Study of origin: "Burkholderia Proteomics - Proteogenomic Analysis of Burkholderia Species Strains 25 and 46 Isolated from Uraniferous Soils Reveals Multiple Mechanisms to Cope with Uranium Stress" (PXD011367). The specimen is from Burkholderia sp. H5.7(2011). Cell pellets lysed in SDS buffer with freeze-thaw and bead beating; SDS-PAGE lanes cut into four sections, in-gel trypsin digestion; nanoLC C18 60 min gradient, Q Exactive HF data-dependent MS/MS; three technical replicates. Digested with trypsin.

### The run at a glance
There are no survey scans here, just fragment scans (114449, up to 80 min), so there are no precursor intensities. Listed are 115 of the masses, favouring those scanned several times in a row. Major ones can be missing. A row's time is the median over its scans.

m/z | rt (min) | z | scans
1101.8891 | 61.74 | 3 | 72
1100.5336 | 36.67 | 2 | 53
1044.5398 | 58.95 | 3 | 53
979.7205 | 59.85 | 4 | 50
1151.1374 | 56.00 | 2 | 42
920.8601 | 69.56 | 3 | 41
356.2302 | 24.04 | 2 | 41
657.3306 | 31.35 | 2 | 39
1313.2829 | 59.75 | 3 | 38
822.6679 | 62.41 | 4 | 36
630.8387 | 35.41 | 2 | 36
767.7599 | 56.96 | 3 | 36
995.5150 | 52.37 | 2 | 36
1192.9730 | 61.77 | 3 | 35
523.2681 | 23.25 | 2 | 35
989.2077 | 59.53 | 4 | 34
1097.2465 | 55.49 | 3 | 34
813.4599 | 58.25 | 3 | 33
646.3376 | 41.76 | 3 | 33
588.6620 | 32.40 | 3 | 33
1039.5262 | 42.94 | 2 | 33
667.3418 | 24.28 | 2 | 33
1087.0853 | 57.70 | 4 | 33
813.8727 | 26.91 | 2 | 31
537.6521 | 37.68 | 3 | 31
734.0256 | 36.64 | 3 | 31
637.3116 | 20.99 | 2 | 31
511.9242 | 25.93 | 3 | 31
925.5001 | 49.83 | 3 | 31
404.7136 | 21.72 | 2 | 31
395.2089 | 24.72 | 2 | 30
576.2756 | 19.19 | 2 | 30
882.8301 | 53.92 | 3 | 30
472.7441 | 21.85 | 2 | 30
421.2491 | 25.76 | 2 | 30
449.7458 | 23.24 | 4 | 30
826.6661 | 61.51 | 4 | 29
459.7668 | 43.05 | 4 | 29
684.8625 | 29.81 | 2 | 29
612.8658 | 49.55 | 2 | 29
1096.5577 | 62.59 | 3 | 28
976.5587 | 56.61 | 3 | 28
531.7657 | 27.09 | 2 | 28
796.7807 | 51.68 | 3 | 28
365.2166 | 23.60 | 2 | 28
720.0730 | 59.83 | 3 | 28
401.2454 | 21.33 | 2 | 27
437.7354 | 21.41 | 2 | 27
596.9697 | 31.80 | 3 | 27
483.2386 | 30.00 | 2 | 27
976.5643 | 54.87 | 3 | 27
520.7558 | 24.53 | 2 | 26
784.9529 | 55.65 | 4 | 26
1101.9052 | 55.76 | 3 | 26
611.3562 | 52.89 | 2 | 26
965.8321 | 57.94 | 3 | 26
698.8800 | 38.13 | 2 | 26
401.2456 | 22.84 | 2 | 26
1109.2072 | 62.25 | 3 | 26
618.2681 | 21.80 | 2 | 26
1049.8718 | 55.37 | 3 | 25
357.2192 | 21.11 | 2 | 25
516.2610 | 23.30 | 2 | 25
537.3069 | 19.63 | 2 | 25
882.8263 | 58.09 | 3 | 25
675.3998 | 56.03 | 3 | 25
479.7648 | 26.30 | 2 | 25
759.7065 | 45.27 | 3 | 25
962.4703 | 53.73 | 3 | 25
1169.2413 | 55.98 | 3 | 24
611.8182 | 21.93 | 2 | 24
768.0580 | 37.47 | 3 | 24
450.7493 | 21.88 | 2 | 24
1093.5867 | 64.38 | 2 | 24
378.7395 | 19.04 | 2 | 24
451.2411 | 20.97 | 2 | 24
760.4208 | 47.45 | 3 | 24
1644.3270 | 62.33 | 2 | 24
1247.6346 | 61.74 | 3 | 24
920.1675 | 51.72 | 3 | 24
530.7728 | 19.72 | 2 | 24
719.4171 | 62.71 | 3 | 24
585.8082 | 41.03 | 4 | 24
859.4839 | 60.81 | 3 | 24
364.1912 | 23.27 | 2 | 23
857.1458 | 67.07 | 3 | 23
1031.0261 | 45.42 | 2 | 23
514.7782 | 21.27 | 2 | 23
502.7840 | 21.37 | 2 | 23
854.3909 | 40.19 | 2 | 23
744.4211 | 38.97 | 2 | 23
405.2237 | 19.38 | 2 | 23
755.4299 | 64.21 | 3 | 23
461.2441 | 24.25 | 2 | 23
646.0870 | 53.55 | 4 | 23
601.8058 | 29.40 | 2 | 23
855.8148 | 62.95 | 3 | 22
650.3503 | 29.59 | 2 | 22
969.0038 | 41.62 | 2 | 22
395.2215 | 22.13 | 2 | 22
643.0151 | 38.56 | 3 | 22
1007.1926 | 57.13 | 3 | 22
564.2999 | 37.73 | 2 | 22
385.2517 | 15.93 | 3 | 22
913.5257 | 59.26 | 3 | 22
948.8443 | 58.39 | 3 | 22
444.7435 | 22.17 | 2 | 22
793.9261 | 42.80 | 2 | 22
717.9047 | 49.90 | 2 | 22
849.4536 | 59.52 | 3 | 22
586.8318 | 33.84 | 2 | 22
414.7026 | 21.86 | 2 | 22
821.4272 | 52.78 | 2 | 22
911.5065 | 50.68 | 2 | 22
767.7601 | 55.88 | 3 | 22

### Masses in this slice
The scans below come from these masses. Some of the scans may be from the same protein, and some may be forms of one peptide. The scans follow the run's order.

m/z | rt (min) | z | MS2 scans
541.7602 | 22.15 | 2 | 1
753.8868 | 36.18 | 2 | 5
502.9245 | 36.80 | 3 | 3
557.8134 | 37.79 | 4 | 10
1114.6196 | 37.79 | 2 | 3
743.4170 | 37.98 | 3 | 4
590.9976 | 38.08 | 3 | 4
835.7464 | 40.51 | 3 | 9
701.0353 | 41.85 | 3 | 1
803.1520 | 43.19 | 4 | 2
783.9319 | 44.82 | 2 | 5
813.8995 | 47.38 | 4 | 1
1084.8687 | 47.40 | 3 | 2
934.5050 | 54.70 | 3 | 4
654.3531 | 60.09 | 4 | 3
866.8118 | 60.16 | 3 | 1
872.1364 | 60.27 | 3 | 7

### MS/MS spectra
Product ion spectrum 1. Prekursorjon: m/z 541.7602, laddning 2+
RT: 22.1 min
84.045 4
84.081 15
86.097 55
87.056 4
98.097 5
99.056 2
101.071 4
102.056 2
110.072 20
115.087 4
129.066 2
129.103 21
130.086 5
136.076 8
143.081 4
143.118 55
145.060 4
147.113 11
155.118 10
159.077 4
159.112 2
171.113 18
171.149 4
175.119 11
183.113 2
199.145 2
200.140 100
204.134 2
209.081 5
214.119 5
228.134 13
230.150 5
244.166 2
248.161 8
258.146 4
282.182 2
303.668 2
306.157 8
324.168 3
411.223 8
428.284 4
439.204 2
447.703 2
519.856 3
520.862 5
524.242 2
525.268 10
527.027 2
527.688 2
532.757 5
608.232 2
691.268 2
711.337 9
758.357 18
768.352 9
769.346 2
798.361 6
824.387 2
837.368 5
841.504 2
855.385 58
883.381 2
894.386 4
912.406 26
Top candidate: GLGSGE[Carbamidomethyl]NYTK
Assignment confidence: very likely
Could also be: none in contention
Peak identities:
* 147.113 = y1
* 248.161 = y2
* 411.223 = y3
* 525.268 = y4
* 711.337 = y5
* 768.352 = y6
* 855.385 = y7
* 912.406 = y8
* 171.113 = b2
* 228.134 = b3
* 129.103 = y1-H2O
* 130.086 = y1-NH3
* 230.150 = y2-H2O
* 837.368 = y7-H2O
* 447.703 = y8-H2O++
* 143.118 = a2
* 200.140 = a3
* 532.757 = prec-H2O++
* 145.060 = internal GS
* 258.146 = internal LGS
* 84.081 = imm K-NH3
* 86.097 = imm L/I
* 87.056 = imm N
* 136.076 = imm Y

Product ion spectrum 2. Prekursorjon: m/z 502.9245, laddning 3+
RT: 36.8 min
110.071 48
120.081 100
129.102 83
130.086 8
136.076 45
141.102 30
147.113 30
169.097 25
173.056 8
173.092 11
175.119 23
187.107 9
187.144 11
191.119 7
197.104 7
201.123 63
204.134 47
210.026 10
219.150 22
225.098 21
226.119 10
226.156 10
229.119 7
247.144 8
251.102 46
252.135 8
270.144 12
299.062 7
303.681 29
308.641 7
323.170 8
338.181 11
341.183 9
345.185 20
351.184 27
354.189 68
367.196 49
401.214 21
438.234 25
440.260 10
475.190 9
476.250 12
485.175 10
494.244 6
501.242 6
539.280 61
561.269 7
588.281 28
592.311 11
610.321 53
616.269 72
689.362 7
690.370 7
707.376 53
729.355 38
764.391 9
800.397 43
Top candidate: DYSHILAPATAYGK
Assignment confidence: near certain
Could also be: none in contention
Peak identities:
* 147.113 = y1
* 204.134 = y2
* 367.196 = y3
* 438.234 = y4
* 539.280 = y5
* 270.144 = y5++
* 610.321 = y6
* 707.376 = y7
* 354.189 = y7++
* 616.269 = b5
* 308.641 = b5++
* 729.355 = b6
* 800.397 = b7
* 129.102 = y1-H2O
* 130.086 = y1-NH3
* 187.107 = y2-NH3
* 592.311 = y6-H2O
* 689.362 = y7-H2O
* 345.185 = y7-H2O++
* 485.175 = b4-H2O
* 251.102 = a2
* 588.281 = a5
* 141.102 = internal AP-CO
* 169.097 = internal AP
* 173.092 = internal AT
* 197.104 = internal SH-CO
* 225.098 = internal SH
* 338.181 = internal SHI
* 341.183 = internal APAT
* 501.242 = internal YSHI
* 561.269 = internal PATAYG
* 110.071 = imm H
* 136.076 = imm Y

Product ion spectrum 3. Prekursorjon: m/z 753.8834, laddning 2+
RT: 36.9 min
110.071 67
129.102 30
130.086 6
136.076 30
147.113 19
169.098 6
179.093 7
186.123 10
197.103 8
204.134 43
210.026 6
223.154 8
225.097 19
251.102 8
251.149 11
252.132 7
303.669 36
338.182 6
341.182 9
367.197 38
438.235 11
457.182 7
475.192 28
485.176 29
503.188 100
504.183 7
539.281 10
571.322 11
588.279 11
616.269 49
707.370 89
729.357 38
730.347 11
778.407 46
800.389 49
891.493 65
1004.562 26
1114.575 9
The same neutral mass as scan 2, in a different charge state and at about the same time. Recurring here: scan 2's b6, b7, y1, y2, y3, y4, y5 and y7.
Top candidate: DYSHILAPATAYGK
Assignment confidence: near certain
Could also be: none in contention
Peak identities:
* 147.113 = y1
* 204.134 = y2
* 367.197 = y3
* 438.235 = y4
* 539.281 = y5
* 707.370 = y7
* 778.407 = y8
* 891.493 = y9
* 571.322 = y11++
* 503.188 = b4
* 616.269 = b5
* 729.357 = b6
* 800.389 = b7
* 129.102 = y1-H2O
* 130.086 = y1-NH3
* 186.123 = y2-H2O
* 485.176 = b4-H2O
* 251.102 = a2
* 475.192 = a4
* 588.279 = a5
* 169.098 = internal AP
* 197.103 = internal SH-CO
* 223.154 = internal HI-CO
* 225.097 = internal SH
* 251.149 = internal HI
* 338.182 = internal SHI
* 341.182 = internal APAT
* 110.071 = imm H
* 136.076 = imm Y

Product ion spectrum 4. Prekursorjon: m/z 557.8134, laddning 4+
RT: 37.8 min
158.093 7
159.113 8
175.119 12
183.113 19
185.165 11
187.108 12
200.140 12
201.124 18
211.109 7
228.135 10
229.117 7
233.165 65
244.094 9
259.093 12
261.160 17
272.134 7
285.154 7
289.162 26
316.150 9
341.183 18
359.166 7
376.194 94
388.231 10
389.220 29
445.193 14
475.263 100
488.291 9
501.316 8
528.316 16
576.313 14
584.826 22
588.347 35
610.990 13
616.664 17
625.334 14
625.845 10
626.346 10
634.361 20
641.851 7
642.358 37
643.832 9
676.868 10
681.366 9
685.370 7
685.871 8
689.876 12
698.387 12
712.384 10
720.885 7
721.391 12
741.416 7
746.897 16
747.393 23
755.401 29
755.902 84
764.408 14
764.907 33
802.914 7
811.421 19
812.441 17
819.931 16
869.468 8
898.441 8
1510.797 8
Top candidate: EVTKLDRPELTSASIIVSGGR
Assignment confidence: near certain
Could also be: none in contention
Peak identities:
* 175.119 = y1
* 289.162 = y3
* 376.194 = y4
* 475.263 = y5
* 588.347 = y6
* 229.117 = b2
* 641.851 = b11++
* 685.370 = b12++
* 720.885 = b13++
* 764.408 = b14++
* 158.093 = y1-NH3
* 272.134 = y3-NH3
* 359.166 = y4-NH3
* 211.109 = b2-H2O
* 755.401 = b14-H2O++
* 812.441 = b15-NH3++
* 201.124 = a2
* 159.113 = internal VS-CO
* 187.108 = internal VS
* 685.871 = b12++ 13C

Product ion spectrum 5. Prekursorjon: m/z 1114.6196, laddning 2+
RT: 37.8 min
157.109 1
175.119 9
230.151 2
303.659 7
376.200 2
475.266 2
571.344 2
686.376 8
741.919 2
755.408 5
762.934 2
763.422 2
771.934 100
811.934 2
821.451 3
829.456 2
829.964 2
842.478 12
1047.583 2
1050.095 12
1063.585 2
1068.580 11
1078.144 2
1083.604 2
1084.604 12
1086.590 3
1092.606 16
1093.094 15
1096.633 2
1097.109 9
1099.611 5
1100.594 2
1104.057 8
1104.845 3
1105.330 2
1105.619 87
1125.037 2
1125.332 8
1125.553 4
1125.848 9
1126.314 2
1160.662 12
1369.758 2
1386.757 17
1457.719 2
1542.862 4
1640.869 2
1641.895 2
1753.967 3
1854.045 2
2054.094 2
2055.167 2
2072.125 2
Same neutral mass as scan 4, at another charge and at about the same time. The peaks in common include scan 4's y1, y4 and y5.
Top candidate: EVTKLDRPELTSASIIVSGGR
Assignment confidence: near certain
Could also be: none in contention
Peak identities:
* 175.119 = y1
* 376.200 = y4
* 475.266 = y5
* 1047.583 = y11
* 1160.662 = y12
* 1386.757 = y14
* 1542.862 = y15
* 771.934 = y15++
* 829.456 = y16++
* 1050.095 = y20++
* 571.344 = b5
* 686.376 = b6
* 842.478 = b7
* 1068.580 = b9
* 1369.758 = b12
* 1640.869 = b15
* 1753.967 = b16
* 2054.094 = b20
* 157.109 = y1-H2O
* 762.934 = y15-H2O++
* 763.422 = y15-NH3++
* 755.408 = b14-H2O++
* 811.934 = b15-H2O++
* 1105.619 = prec-H2O++
* 230.151 = internal TK
* 829.964 = y16++ 13C

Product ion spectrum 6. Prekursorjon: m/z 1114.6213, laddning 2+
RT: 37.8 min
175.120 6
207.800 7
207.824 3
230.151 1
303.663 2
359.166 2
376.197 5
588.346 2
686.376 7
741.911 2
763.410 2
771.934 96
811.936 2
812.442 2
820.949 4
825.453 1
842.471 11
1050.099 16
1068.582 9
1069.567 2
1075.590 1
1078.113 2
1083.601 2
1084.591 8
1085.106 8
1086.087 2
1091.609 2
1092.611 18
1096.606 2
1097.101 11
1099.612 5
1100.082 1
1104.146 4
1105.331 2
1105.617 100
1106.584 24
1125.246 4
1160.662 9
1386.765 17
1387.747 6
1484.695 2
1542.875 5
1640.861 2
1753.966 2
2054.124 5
Same precursor as scan 5 and at about the same time. The peaks in common include that scan's b20, y1, y4, y12, y14, y15, y15++ and y20++.
Top candidate: EVTKLDRPELTSASIIVSGGR
Assignment confidence: very likely
Could also be: none in contention
Peak identities:
* 175.120 = y1
* 376.197 = y4
* 588.346 = y6
* 1160.662 = y12
* 1386.765 = y14
* 1542.875 = y15
* 771.934 = y15++
* 1050.099 = y20++
* 686.376 = b6
* 842.471 = b7
* 1068.582 = b9
* 1640.861 = b15
* 820.949 = b15++
* 1753.966 = b16
* 2054.124 = b20
* 359.166 = y4-NH3
* 763.410 = y15-NH3++
* 825.453 = b7-NH3
* 811.936 = b15-H2O++
* 812.442 = b15-NH3++
* 1105.617 = prec-H2O++
* 230.151 = internal TK

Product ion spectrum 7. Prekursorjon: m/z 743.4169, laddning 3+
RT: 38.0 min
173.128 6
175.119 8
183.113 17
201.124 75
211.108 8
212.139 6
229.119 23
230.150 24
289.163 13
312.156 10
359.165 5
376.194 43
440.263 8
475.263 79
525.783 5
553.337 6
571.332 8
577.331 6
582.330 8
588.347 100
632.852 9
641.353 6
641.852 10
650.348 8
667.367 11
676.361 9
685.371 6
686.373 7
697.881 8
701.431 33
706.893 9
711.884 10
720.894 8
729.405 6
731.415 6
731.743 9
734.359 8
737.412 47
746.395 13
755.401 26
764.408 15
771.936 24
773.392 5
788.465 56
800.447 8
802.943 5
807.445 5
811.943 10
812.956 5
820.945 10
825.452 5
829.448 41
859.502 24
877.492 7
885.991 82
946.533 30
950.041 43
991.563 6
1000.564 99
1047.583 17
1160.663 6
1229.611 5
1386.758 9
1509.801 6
The same neutral mass as scan 6, in a different charge state and at about the same time. Shared peaks include that scan's b6, b15++, y1, y4, y6, y12, y14 and y15++.
Top candidate: EVTKLDRPELTSASIIVSGGR
Assignment confidence: near certain
Could also be: none in contention
Peak identities:
* 175.119 = y1
* 289.163 = y3
* 376.194 = y4
* 475.263 = y5
* 588.347 = y6
* 701.431 = y7
* 788.465 = y8
* 859.502 = y9
* 946.533 = y10
* 1047.583 = y11
* 1160.663 = y12
* 1386.758 = y14
* 771.936 = y15++
* 829.448 = y16++
* 885.991 = y17++
* 950.041 = y18++
* 1000.564 = y19++
* 229.119 = b2
* 686.373 = b6
* 641.852 = b11++
* 685.371 = b12++
* 720.894 = b13++
* 764.408 = b14++
* 820.945 = b15++
* 877.492 = b16++
* 359.165 = y4-NH3
* 991.563 = y19-H2O++
* 211.108 = b2-H2O
* 312.156 = b3-H2O
* 553.337 = b5-H2O
* 825.452 = b7-NH3
* 525.783 = b9-H2O++
* 582.330 = b10-H2O++
* 632.852 = b11-H2O++
* 676.361 = b12-H2O++
* 711.884 = b13-H2O++
* 1509.801 = b14-H2O
* 755.401 = b14-H2O++
* 811.943 = b15-H2O++
* 201.124 = a2
* 737.412 = prec-H2O+++
* 212.139 = internal TK-H2O
* 230.150 = internal TK

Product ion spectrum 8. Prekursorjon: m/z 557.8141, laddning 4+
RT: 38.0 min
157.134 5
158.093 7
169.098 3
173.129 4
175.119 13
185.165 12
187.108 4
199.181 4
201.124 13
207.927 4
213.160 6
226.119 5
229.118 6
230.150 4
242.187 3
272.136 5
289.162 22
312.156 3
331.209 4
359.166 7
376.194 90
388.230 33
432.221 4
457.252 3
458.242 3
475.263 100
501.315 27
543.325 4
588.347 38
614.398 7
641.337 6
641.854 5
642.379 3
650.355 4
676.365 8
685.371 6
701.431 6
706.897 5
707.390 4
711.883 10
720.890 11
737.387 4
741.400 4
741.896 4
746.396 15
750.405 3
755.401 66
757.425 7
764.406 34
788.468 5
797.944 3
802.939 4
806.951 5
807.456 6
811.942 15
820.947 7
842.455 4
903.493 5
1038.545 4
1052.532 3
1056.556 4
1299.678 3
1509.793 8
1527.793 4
Same neutral mass as scan 6, at another charge and at about the same time. Shared peaks include scan 6's b15++, y1, y4 and y6.
Top candidate: EVTKLDRPELTSASIIVSGGR
Assignment confidence: near certain
Could also be: none in contention
Peak identities:
* 175.119 = y1
* 289.162 = y3
* 376.194 = y4
* 475.263 = y5
* 588.347 = y6
* 701.431 = y7
* 788.468 = y8
* 229.118 = b2
* 641.854 = b11++
* 685.371 = b12++
* 457.252 = b12+++
* 720.890 = b13++
* 1527.793 = b14
* 764.406 = b14++
* 820.947 = b15++
* 158.093 = y1-NH3
* 272.136 = y3-NH3
* 359.166 = y4-NH3
* 312.156 = b3-H2O
* 676.365 = b12-H2O++
* 711.883 = b13-H2O++
* 1509.793 = b14-H2O
* 755.401 = b14-H2O++
* 811.942 = b15-H2O++
* 201.124 = a2
* 169.098 = internal VS-H2O
* 185.165 = internal IV-CO
* 187.108 = internal VS
* 213.160 = internal IV
* 230.150 = internal TK
* 242.187 = internal KL

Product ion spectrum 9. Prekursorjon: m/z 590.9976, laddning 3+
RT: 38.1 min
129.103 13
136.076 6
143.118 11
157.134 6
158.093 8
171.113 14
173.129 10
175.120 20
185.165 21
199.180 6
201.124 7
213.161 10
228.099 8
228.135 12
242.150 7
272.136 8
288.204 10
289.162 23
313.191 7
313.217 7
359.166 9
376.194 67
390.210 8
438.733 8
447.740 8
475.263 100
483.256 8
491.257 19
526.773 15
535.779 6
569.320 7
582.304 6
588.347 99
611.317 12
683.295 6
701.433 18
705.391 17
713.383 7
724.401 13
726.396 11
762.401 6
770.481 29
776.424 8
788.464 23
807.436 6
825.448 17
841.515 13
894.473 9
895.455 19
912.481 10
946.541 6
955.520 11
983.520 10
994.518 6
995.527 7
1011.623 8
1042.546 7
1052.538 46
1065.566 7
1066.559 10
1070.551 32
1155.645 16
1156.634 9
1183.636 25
Relative to scan 4, this peptide measures about 457.25 Da lighter. The peaks in common include that scan's y1, y3, y4, y5 and y6. Moved by the same mass, divided by the ion's charge: scan 4's b14++ to 535.779 (b10++ here).
Top candidate: LDRPELTSASIIVSGGR
Assignment confidence: near certain
Could also be: none in contention
Peak identities:
* 175.120 = y1
* 289.162 = y3
* 376.194 = y4
* 475.263 = y5
* 588.347 = y6
* 701.433 = y7
* 788.464 = y8
* 946.541 = y10
* 611.317 = b5
* 724.401 = b6
* 825.448 = b7
* 912.481 = b8
* 983.520 = b9
* 1070.551 = b10
* 535.779 = b10++
* 1183.636 = b11
* 158.093 = y1-NH3
* 272.136 = y3-NH3
* 359.166 = y4-NH3
* 807.436 = b7-H2O
* 894.473 = b8-H2O
* 895.455 = b8-NH3
* 447.740 = b8-H2O++
* 483.256 = b9-H2O++
* 1052.538 = b10-H2O
* 526.773 = b10-H2O++
* 201.124 = a2
* 955.520 = a9
* 1155.645 = a11
* 185.165 = internal IV-CO
* 213.161 = internal IV
Likely also present: VAGLAPLTLQAK, 2+, precursor 591.37. Ions: b2 171.113, b3 228.135, y7 770.481, y8 841.515, y10 1011.623

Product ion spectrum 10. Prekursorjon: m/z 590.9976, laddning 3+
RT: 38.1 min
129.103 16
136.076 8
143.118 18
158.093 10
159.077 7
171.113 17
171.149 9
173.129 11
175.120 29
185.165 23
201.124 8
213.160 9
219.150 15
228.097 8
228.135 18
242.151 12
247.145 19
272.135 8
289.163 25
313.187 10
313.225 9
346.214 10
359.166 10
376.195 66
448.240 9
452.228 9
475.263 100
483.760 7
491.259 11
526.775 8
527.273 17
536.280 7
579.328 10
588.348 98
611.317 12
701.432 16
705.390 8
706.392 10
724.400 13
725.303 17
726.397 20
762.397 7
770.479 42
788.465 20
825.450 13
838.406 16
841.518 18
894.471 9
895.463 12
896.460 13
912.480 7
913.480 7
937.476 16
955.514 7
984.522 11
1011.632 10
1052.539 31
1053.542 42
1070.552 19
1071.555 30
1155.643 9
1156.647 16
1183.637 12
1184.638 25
The same precursor as scan 9 and at about the same time. The peaks in common include scan 9's b11, y1, y3, y4, y5, y6, y7 and y8.
Top candidate: LDRPELTSASIIVSGGR
Assignment confidence: near certain
Could also be: none in contention
Peak identities:
* 175.120 = y1
* 289.163 = y3
* 376.195 = y4
* 475.263 = y5
* 588.348 = y6
* 701.432 = y7
* 788.465 = y8
* 611.317 = b5
* 724.400 = b6
* 825.450 = b7
* 912.480 = b8
* 1070.552 = b10
* 1183.637 = b11
* 158.093 = y1-NH3
* 272.135 = y3-NH3
* 359.166 = y4-NH3
* 706.392 = b6-H2O
* 894.471 = b8-H2O
* 895.463 = b8-NH3
* 1052.539 = b10-H2O
* 526.775 = b10-H2O++
* 201.124 = a2
* 1155.643 = a11
* 159.077 = internal SA
* 185.165 = internal IV-CO
* 213.160 = internal IV
* 896.460 = b8-NH3 13C
* 913.480 = b8 13C

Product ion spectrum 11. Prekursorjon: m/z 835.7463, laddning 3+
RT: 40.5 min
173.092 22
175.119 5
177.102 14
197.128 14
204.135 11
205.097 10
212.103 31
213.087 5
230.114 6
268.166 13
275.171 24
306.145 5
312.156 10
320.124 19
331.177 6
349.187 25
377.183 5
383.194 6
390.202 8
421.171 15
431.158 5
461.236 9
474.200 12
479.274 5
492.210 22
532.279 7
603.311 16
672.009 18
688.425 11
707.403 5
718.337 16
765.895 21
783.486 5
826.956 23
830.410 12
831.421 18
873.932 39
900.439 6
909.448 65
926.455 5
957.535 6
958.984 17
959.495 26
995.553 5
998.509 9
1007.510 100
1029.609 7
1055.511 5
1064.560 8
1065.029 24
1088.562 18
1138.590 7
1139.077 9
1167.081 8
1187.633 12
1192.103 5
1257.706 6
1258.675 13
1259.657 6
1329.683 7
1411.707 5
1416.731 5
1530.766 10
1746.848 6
Top candidate: ATGFDPVAAEGGSASVDKIEAAADAGK
Assignment confidence: near certain
Could also be: none in contention
Peak identities:
* 204.135 = y2
* 275.171 = y3
* 390.202 = y4
* 461.236 = y5
* 532.279 = y6
* 603.311 = y7
* 1088.562 = y11
* 1187.633 = y12
* 1746.848 = y19
* 873.932 = y19++
* 909.448 = y20++
* 958.984 = y21++
* 1007.510 = y22++
* 1065.029 = y23++
* 1167.081 = y25++
* 173.092 = b2
* 230.114 = b3
* 377.183 = b4
* 492.210 = b5
* 830.410 = b9
* 900.439 = y20-H2O++
* 998.509 = y22-H2O++
* 212.103 = b3-H2O
* 474.200 = b5-H2O
* 349.187 = a4
* 177.102 = internal GF-CO
* 197.128 = internal PV
* 205.097 = internal GF
* 213.087 = internal DP
* 268.166 = internal PVA
* 306.145 = internal TGF
* 312.156 = internal DPV
* 320.124 = internal GFD
* 383.194 = internal DPVA
* 421.171 = internal TGFD

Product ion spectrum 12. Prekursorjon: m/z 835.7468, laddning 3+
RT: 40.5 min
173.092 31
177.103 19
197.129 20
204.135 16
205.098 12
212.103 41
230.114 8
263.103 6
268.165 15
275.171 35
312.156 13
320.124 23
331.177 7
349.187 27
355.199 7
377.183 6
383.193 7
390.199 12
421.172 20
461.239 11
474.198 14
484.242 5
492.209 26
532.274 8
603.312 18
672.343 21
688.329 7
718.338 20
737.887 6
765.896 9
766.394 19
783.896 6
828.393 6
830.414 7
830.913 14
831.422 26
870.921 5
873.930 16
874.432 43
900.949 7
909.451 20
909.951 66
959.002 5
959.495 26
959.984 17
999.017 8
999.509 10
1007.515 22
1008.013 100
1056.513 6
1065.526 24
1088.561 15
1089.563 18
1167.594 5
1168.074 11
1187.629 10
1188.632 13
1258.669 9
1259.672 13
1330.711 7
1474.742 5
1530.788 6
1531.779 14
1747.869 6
The same precursor as scan 11 and at about the same time. Shared peaks include that scan's y5, y6, y7, y11, y12, y19++, y20++ and y22++.
Top candidate: ATGFDPVAAEGGSASVDKIEAAADAGK
Assignment confidence: near certain
Could also be: none in contention
Peak identities:
* 204.135 = y2
* 275.171 = y3
* 390.199 = y4
* 461.239 = y5
* 532.274 = y6
* 603.312 = y7
* 1088.561 = y11
* 1187.629 = y12
* 873.930 = y19++
* 909.451 = y20++
* 1007.515 = y22++
* 173.092 = b2
* 230.114 = b3
* 377.183 = b4
* 492.209 = b5
* 688.329 = b7
* 830.414 = b9
* 1056.513 = y23-NH3++
* 212.103 = b3-H2O
* 474.198 = b5-H2O
* 349.187 = a4
* 268.165 = internal PVA
* 312.156 = internal DPV
* 320.124 = internal GFD
* 383.193 = internal DPVA
* 421.172 = internal TGFD
* 1089.563 = y11 13C
* 1188.632 = y12 13C

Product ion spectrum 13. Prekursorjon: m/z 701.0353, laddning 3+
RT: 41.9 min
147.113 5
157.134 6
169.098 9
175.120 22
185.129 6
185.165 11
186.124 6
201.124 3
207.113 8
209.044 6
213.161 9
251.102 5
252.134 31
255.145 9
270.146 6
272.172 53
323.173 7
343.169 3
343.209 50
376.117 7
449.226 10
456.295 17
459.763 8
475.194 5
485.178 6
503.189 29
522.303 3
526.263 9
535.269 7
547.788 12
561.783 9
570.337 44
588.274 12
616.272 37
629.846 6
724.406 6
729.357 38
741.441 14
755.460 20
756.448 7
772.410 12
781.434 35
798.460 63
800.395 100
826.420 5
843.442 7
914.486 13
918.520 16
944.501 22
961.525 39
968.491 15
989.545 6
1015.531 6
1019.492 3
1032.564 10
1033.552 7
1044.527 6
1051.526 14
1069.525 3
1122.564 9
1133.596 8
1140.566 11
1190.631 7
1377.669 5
Compared with scan 3, this peptide measures about 594.33 Da heavier. Shared peaks include that scan's b4, b5, b6 and b7. Shifted by that mass: that scan's y1 to 741.441 (y6 here), y2 to 798.460 (y7 here), y3 to 961.525 (y8 here), y4 to 1032.564 (y9 here), y5 to 1133.596 (y10 here).
Top candidate: DYSHILAPATAYGK[Carbamyl]NIAPR
Assignment confidence: very likely
Could also be: none in contention
Peak identities:
* 175.120 = y1
* 272.172 = y2
* 343.209 = y3
* 456.295 = y4
* 570.337 = y5
* 741.441 = y6
* 798.460 = y7
* 961.525 = y8
* 1032.564 = y9
* 1133.596 = y10
* 503.189 = b4
* 616.272 = b5
* 729.357 = b6
* 800.395 = b7
* 449.226 = b8++
* 968.491 = b9
* 1069.525 = b10
* 535.269 = b10++
* 1140.566 = b11
* 255.145 = y2-NH3
* 724.406 = y6-NH3
* 781.434 = y7-NH3
* 944.501 = y8-NH3
* 1015.531 = y9-NH3
* 485.178 = b4-H2O
* 1051.526 = b10-H2O
* 526.263 = b10-H2O++
* 1122.564 = b11-H2O
* 561.783 = b11-H2O++
* 251.102 = a2
* 475.194 = a4
* 588.274 = a5
* 157.134 = internal LA-CO
* 169.098 = internal AP
* 185.129 = internal LA
* 252.134 = internal PAT-H2O
* 270.146 = internal PAT

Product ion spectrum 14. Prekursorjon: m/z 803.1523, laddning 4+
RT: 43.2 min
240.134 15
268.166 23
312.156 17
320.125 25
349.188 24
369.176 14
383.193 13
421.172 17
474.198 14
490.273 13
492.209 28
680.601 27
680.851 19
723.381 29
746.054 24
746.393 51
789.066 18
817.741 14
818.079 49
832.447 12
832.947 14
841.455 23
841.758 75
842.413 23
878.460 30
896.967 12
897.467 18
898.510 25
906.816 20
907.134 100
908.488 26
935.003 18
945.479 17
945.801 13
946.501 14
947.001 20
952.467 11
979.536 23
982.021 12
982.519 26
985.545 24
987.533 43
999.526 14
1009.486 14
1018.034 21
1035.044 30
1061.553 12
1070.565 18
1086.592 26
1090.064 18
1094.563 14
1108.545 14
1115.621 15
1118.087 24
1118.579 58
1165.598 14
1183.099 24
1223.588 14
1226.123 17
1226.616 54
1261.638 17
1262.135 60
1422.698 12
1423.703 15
Against scan 12, this peptide measures about 704.36 Da heavier. The peaks in common include scan 12's b5. Moved by the same mass, divided by the ion's charge: scan 12's y2 to 908.488 (y8 here), y3 to 979.536 (y9 here), y4 to 1094.563 (y10 here), y5 to 1165.598 (y11 here), y19++ to 1226.123 (y25++ here).
Top candidate: ATGFDPVAAEGGSASVDKIEAAADAGKSQFVSR
Assignment confidence: very likely
Could also be: none in contention
Peak identities:
* 723.381 = y6
* 908.488 = y8
* 979.536 = y9
* 490.273 = y9++
* 1094.563 = y10
* 1165.598 = y11
* 896.967 = y17++
* 946.501 = y18++
* 1226.123 = y25++
* 817.741 = y25+++
* 1261.638 = y26++
* 492.209 = b5
* 474.198 = b5-H2O
* 897.467 = y17++ 13C
* 947.001 = y18++ 13C

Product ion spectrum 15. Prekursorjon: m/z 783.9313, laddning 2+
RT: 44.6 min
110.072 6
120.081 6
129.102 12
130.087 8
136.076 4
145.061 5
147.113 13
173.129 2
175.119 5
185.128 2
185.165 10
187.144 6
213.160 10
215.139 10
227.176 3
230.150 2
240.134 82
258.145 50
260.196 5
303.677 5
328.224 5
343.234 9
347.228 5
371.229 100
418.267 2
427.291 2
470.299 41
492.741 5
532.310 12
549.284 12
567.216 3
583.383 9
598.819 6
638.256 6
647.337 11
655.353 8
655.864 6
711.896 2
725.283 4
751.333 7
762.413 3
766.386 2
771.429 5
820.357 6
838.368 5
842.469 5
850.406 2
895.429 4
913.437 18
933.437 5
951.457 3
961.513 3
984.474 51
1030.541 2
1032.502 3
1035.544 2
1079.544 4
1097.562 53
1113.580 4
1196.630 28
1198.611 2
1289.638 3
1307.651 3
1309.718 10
Top candidate: [Carbamyl]-TILVIAEHDNASIK
Assignment confidence: toss-up
Could also be: [Carbamyl]-TILVIAEHDNASLK (toss-up)
These differ only by I and L, which have the same mass.
Peak identities (best match):
* 147.113 = y1
* 260.196 = y2
* 347.228 = y3
* 418.267 = y4
* 532.310 = y5
* 647.337 = y6
* 913.437 = y8
* 984.474 = y9
* 492.741 = y9++
* 1097.562 = y10
* 549.284 = y10++
* 1196.630 = y11
* 598.819 = y11++
* 1309.718 = y12
* 655.353 = y12++
* 711.896 = y13++
* 145.061 = b1
* 258.145 = b2
* 371.229 = b3
* 470.299 = b4
* 583.383 = b5
* 1035.544 = b9
* 1307.651 = b12
* 129.102 = y1-H2O
* 130.087 = y1-NH3
* 766.386 = y7-H2O
* 895.429 = y8-H2O
* 1079.544 = y10-H2O
* 240.134 = b2-H2O
* 1289.638 = b12-H2O
* 230.150 = a2
* 343.234 = a3
* 185.128 = internal IA
* 185.165 = internal LV-CO
* 213.160 = internal LV
* 227.176 = internal IL
* 110.072 = imm H

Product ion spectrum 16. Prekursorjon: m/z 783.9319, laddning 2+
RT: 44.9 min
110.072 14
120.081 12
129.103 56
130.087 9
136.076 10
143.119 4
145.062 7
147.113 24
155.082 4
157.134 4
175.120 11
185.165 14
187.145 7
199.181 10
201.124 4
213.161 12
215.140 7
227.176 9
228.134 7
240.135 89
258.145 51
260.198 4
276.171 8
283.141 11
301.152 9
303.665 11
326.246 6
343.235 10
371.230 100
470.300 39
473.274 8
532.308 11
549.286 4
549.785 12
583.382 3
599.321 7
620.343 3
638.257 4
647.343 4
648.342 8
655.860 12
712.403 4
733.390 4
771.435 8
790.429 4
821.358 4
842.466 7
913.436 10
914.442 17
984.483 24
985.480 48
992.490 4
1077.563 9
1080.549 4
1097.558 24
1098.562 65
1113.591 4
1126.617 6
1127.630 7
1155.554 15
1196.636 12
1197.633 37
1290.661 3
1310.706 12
Top candidate: [Carbamyl]-TILVIAEHDNASIK
Assignment confidence: toss-up
Could also be: [Carbamyl]-TILVIAEHDNASLK (toss-up)
These differ only by I and L, which have the same mass.
Peak identities (best match):
* 147.113 = y1
* 260.198 = y2
* 532.308 = y5
* 647.343 = y6
* 913.436 = y8
* 984.483 = y9
* 1097.558 = y10
* 549.286 = y10++
* 1196.636 = y11
* 145.062 = b1
* 258.145 = b2
* 371.230 = b3
* 470.300 = b4
* 583.382 = b5
* 129.103 = y1-H2O
* 130.087 = y1-NH3
* 1080.549 = y10-NH3
* 240.135 = b2-H2O
* 343.235 = a3
* 185.165 = internal LV-CO
* 199.181 = internal IL-CO
* 201.124 = internal SI
* 213.161 = internal LV
* 227.176 = internal IL
* 326.246 = internal ILV
* 110.072 = imm H

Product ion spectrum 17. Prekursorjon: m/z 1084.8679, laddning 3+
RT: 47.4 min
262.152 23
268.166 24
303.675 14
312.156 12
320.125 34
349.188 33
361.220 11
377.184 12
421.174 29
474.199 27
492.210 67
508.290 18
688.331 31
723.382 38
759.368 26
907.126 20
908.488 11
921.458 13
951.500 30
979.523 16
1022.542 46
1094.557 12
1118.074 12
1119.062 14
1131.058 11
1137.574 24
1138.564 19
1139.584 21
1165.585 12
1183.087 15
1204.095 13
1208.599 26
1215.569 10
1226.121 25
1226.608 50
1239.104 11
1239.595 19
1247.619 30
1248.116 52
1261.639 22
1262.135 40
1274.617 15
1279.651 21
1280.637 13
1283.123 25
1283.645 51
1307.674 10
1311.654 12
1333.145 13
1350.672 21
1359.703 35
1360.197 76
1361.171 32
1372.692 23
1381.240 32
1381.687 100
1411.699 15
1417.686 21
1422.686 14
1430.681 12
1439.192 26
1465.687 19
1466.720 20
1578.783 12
Against scan 14, the neutral mass is about 43.00 Da heavier. Shared peaks include that scan's b5 and y6. Shifted by that mass, divided by the ion's charge: scan 14's y8 to 951.500, y9 to 1022.542, y10 to 1137.574, y11 to 1208.599, y25++ to 1247.619.
Top candidate: ATGFDPVAAEGGSASVDKIEAAADAGK[Carbamyl]SQFVSR
Assignment confidence: very likely
Could also be: none in contention
Peak identities:
* 262.152 = y2
* 361.220 = y3
* 508.290 = y4
* 723.382 = y6
* 951.500 = y8
* 1022.542 = y9
* 1137.574 = y10
* 1208.599 = y11
* 1279.651 = y12
* 1350.672 = y13
* 1119.062 = y22++
* 1247.619 = y25++
* 1283.123 = y26++
* 377.184 = b4
* 492.210 = b5
* 688.331 = b7
* 759.368 = b8
* 1261.639 = y12-H2O
* 1138.564 = y23-H2O++
* 1239.104 = y25-NH3++
* 1274.617 = y26-NH3++
* 1372.692 = y28-NH3++
* 474.199 = b5-H2O
* 349.188 = a4
* 268.166 = internal PVA
* 312.156 = internal DPV
* 320.125 = internal GFD
* 421.174 = internal TGFD
* 1239.595 = y25-NH3++ 13C
* 1248.116 = y25++ 13C

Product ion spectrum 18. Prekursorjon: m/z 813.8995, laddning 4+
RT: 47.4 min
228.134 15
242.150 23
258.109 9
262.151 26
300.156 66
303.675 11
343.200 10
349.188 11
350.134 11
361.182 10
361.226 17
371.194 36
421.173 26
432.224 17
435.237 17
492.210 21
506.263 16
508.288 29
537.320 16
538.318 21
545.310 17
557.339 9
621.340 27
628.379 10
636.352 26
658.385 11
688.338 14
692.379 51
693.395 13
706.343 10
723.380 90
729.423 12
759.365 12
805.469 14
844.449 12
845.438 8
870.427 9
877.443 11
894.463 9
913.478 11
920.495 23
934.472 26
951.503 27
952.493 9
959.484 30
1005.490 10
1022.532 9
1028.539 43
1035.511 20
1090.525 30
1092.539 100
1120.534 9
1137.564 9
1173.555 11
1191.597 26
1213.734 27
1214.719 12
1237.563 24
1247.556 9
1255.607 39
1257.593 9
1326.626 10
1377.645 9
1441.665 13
Top candidate: ATGFDPVAAEGGSASVDKIEAAADAGK[Carbamyl]SQFVSR
Assignment confidence: toss-up
Could also be: none in contention
Peak identities:
* 262.151 = y2
* 361.226 = y3
* 508.288 = y4
* 636.352 = y5
* 723.380 = y6
* 894.463 = y7
* 951.503 = y8
* 1022.532 = y9
* 1137.564 = y10
* 959.484 = y29+++
* 492.210 = b5
* 688.338 = b7
* 759.365 = b8
* 706.343 = y6-NH3
* 877.443 = y7-NH3
* 934.472 = y8-NH3
* 1120.534 = y10-NH3
* 1191.597 = y11-NH3
* 242.150 = internal VAA
* 258.109 = internal AEG
* 343.200 = internal VDK
* 371.194 = internal VAAE
* 421.173 = internal TGFD

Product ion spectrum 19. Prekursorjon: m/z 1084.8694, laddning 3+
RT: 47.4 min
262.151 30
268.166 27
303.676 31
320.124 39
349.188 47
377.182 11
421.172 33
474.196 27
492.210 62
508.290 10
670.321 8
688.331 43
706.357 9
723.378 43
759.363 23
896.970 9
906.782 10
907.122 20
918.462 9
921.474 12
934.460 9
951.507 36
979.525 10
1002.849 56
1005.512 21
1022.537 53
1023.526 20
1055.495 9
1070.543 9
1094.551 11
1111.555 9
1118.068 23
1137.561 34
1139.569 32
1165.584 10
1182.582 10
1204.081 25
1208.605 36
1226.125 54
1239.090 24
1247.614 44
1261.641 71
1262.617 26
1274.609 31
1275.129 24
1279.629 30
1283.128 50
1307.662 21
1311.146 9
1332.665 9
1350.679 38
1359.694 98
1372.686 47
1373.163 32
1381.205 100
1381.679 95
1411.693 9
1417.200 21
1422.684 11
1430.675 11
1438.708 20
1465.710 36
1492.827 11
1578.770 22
Top candidate: ATGFDPVAAEGGSASVDKIEAAADAGK[Carbamyl]SQFVSR
Assignment confidence: toss-up
Could also be: none in contention
Peak identities:
* 262.151 = y2
* 508.290 = y4
* 723.378 = y6
* 951.507 = y8
* 1022.537 = y9
* 1137.561 = y10
* 1208.605 = y11
* 1279.629 = y12
* 1350.679 = y13
* 918.462 = y17++
* 1247.614 = y25++
* 1283.128 = y26++
* 1332.665 = y27++
* 1381.205 = y28++
* 1438.708 = y29++
* 377.182 = b4
* 492.210 = b5
* 688.331 = b7
* 759.363 = b8
* 1373.163 = b29++
* 706.357 = y6-NH3
* 1005.512 = y9-NH3
* 1261.641 = y12-H2O
* 1262.617 = y12-NH3
* 1239.090 = y25-NH3++
* 1274.609 = y26-NH3++
* 1372.686 = y28-NH3++
* 474.196 = b5-H2O
* 670.321 = b7-H2O
* 349.188 = a4
* 268.166 = internal PVA
* 320.124 = internal GFD
* 421.172 = internal TGFD

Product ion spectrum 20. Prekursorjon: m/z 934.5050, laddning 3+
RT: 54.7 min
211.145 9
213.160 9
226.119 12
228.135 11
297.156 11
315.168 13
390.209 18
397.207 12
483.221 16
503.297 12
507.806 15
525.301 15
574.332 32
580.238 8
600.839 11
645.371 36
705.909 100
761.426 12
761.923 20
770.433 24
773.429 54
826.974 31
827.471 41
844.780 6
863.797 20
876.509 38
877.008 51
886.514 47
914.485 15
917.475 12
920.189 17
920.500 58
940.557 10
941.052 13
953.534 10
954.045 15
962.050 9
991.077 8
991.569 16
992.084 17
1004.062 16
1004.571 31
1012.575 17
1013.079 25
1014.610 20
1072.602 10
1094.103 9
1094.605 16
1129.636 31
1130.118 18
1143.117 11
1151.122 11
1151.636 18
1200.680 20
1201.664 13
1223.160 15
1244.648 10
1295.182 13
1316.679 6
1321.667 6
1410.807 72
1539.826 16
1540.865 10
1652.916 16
Top candidate: GLGSGENYTK[Carbamyl]VLEPLADKLQAALGASR
Assignment confidence: very likely
Could also be: none in contention
Peak identities:
* 390.209 = y4
* 503.297 = y5
* 574.332 = y6
* 645.371 = y7
* 773.429 = y8
* 886.514 = y9
* 1014.610 = y10
* 507.806 = y10++
* 1129.636 = y11
* 1200.680 = y12
* 600.839 = y12++
* 1410.807 = y14
* 705.909 = y14++
* 770.433 = y15++
* 1652.916 = y16
* 826.974 = y16++
* 876.509 = y17++
* 962.050 = y18++
* 1012.575 = y19++
* 1094.103 = y20++
* 1151.122 = y21++
* 228.135 = b3
* 315.168 = b4
* 761.426 = y15-H2O++
* 761.923 = y15-NH3++
* 953.534 = y18-NH3++
* 1004.062 = y19-NH3++
* 297.156 = b4-H2O
* 483.221 = b6-H2O
* 1244.648 = b12-H2O
* 211.145 = internal PL
* 213.160 = internal VL
* 397.207 = internal PLAD
* 525.301 = internal PLADK
* 827.471 = y16++ 13C
* 877.008 = y17++ 13C
* 1004.571 = y19-NH3++ 13C
* 1013.079 = y19++ 13C
* 1094.605 = y20++ 13C

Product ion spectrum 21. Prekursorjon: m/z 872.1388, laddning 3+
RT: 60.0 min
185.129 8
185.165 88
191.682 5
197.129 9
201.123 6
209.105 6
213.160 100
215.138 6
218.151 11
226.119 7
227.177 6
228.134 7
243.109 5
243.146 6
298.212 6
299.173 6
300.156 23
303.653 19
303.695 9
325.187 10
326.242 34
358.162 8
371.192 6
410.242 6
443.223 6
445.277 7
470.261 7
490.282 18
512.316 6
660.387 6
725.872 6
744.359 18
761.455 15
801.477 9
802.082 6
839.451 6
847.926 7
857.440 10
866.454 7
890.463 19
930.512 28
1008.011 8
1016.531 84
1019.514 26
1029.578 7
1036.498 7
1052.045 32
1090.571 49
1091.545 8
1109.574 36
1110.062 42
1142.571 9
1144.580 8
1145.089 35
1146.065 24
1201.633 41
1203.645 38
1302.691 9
Top candidate: VLLADAPQLAAGLAENVEATALNIAK plus a potassium ion in place of a proton (+37.956 Da), site not determined
Assignment confidence: toss-up
Could also be: none in contention
Peak identities:
* 218.151 = y2
* 445.277 = y4
* 801.477 = y8
* 930.512 = y9
* 1029.578 = y10
* 1016.531 = y20++
* 1052.045 = y21++
* 1109.574 = y22++
* 1145.089 = y23++
* 1201.633 = y24++
* 213.160 = b2
* 326.242 = b3
* 512.316 = b5
* 201.123 = y2-NH3
* 1008.011 = y20-NH3++
* 185.165 = a2
* 866.454 = prec-NH3+++
* 185.129 = internal LA
* 226.119 = internal PQ
* 227.177 = internal LL
* 228.134 = internal LN
* 298.212 = internal LLA
* 299.173 = internal ALN
* 300.156 = internal LAD
* 371.192 = internal LADA
* 410.242 = internal APQL

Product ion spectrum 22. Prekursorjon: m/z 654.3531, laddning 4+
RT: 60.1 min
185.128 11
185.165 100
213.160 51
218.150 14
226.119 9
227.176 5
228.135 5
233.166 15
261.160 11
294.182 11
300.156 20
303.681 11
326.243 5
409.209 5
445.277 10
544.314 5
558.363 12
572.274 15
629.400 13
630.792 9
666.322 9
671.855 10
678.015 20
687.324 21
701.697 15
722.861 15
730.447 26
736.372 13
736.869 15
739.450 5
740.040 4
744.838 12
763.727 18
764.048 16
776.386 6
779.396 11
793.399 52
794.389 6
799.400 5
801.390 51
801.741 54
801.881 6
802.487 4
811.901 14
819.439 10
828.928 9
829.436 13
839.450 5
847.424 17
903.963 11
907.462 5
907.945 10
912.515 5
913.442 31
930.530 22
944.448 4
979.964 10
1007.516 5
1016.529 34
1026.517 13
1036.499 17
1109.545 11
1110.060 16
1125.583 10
Top candidate: VLLADAPQLAAGLAENVEATALNIAK plus a potassium ion in place of a proton (+37.956 Da), site not determined
Assignment confidence: very likely
Could also be: none in contention
Peak identities:
* 218.150 = y2
* 445.277 = y4
* 558.363 = y5
* 629.400 = y6
* 730.447 = y7
* 930.530 = y9
* 776.386 = y15++
* 811.901 = y16++
* 847.424 = y17++
* 903.963 = y18++
* 1016.529 = y20++
* 1109.545 = y22++
* 213.160 = b2
* 326.243 = b3
* 912.515 = y9-H2O
* 1007.516 = y20-H2O++
* 185.165 = a2
* 300.156 = internal LAD

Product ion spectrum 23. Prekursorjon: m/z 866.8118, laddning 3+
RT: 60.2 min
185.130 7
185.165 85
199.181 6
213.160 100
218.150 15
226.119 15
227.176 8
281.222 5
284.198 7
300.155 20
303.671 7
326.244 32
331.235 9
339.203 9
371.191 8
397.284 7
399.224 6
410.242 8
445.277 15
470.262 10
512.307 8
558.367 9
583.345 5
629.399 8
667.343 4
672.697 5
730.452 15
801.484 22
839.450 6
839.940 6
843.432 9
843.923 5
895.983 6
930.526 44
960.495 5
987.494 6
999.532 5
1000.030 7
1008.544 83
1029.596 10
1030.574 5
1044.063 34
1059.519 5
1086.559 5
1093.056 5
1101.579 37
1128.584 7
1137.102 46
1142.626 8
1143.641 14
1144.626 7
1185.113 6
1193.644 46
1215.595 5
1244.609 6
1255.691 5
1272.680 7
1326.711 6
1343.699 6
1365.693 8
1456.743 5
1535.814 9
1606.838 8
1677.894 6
Top candidate: unidentified

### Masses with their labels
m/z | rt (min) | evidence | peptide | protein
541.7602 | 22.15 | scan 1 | GLGSGE[Carbamidomethyl]NYTK | Electron transfer flavoprotein subunit alpha (A0A103RU64)
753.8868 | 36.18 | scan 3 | DYSHILAPATAYGK | Electron transfer flavoprotein subunit alpha (A0A103RU64)
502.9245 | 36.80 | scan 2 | DYSHILAPATAYGK | Electron transfer flavoprotein subunit alpha (A0A103RU64)
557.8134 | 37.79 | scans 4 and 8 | EVTKLDRPELTSASIIVSGGR | Electron transfer flavoprotein subunit alpha (A0A103RU64)
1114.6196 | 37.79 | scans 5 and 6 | EVTKLDRPELTSASIIVSGGR | Electron transfer flavoprotein subunit alpha (A0A103RU64)
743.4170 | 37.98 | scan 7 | EVTKLDRPELTSASIIVSGGR | Electron transfer flavoprotein subunit alpha (A0A103RU64)
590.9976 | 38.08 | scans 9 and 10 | LDRPELTSASIIVSGGR | Electron transfer flavoprotein subunit alpha (A0A103RU64)
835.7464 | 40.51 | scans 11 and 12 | ATGFDPVAAEGGSASVDKIEAAADAGK | Electron transfer flavoprotein subunit alpha (A0A103RU64)
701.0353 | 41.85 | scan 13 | DYSHILAPATAYGK[Carbamyl]NIAPR | Electron transfer flavoprotein subunit alpha (A0A103RU64)
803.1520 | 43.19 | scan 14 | ATGFDPVAAEGGSASVDKIEAAADAGKSQFVSR | Electron transfer flavoprotein subunit alpha (A0A103RU64)
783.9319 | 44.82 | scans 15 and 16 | [Carbamyl]-TILVIAEHDNASIK (I or L uncertain) | Electron transfer flavoprotein subunit alpha (A0A103RU64)
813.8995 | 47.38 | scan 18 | ATGFDPVAAEGGSASVDKIEAAADAGK[Carbamyl]SQFVSR (only a guess) | Electron transfer flavoprotein subunit alpha (A0A103RU64), if the peptide is right
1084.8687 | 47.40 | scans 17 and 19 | ATGFDPVAAEGGSASVDKIEAAADAGK[Carbamyl]SQFVSR | Electron transfer flavoprotein subunit alpha (A0A103RU64)
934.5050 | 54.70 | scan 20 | GLGSGENYTK[Carbamyl]VLEPLADKLQAALGASR | Electron transfer flavoprotein subunit alpha (A0A103RU64)
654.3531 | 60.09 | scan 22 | VLLADAPQLAAGLAENVEATALNIAK plus a potassium ion in place of a proton (+37.956 Da), site not determined | a variant or close relative of Electron transfer flavoprotein subunit alpha (A0A103RU64)
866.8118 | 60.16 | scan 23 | unknown | -
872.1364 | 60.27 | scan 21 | VLLADAPQLAAGLAENVEATALNIAK plus a potassium ion in place of a proton (+37.956 Da), site not determined (only a guess) | a variant or close relative of Electron transfer flavoprotein subunit alpha (A0A103RU64), if the peptide is right

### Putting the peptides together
- Scans 1, 2, 3, 4, 5, 6, 7, 8, 9, 10, 11, 12, 13, 14, 15, 16, 17, 20 and 22: 10 peptides of Electron transfer flavoprotein subunit alpha (WJ33_02795, A0A103RU64, Burkholderia ubonensis) or of its close relatives. Scans 18, 19 and 21 may belong here too.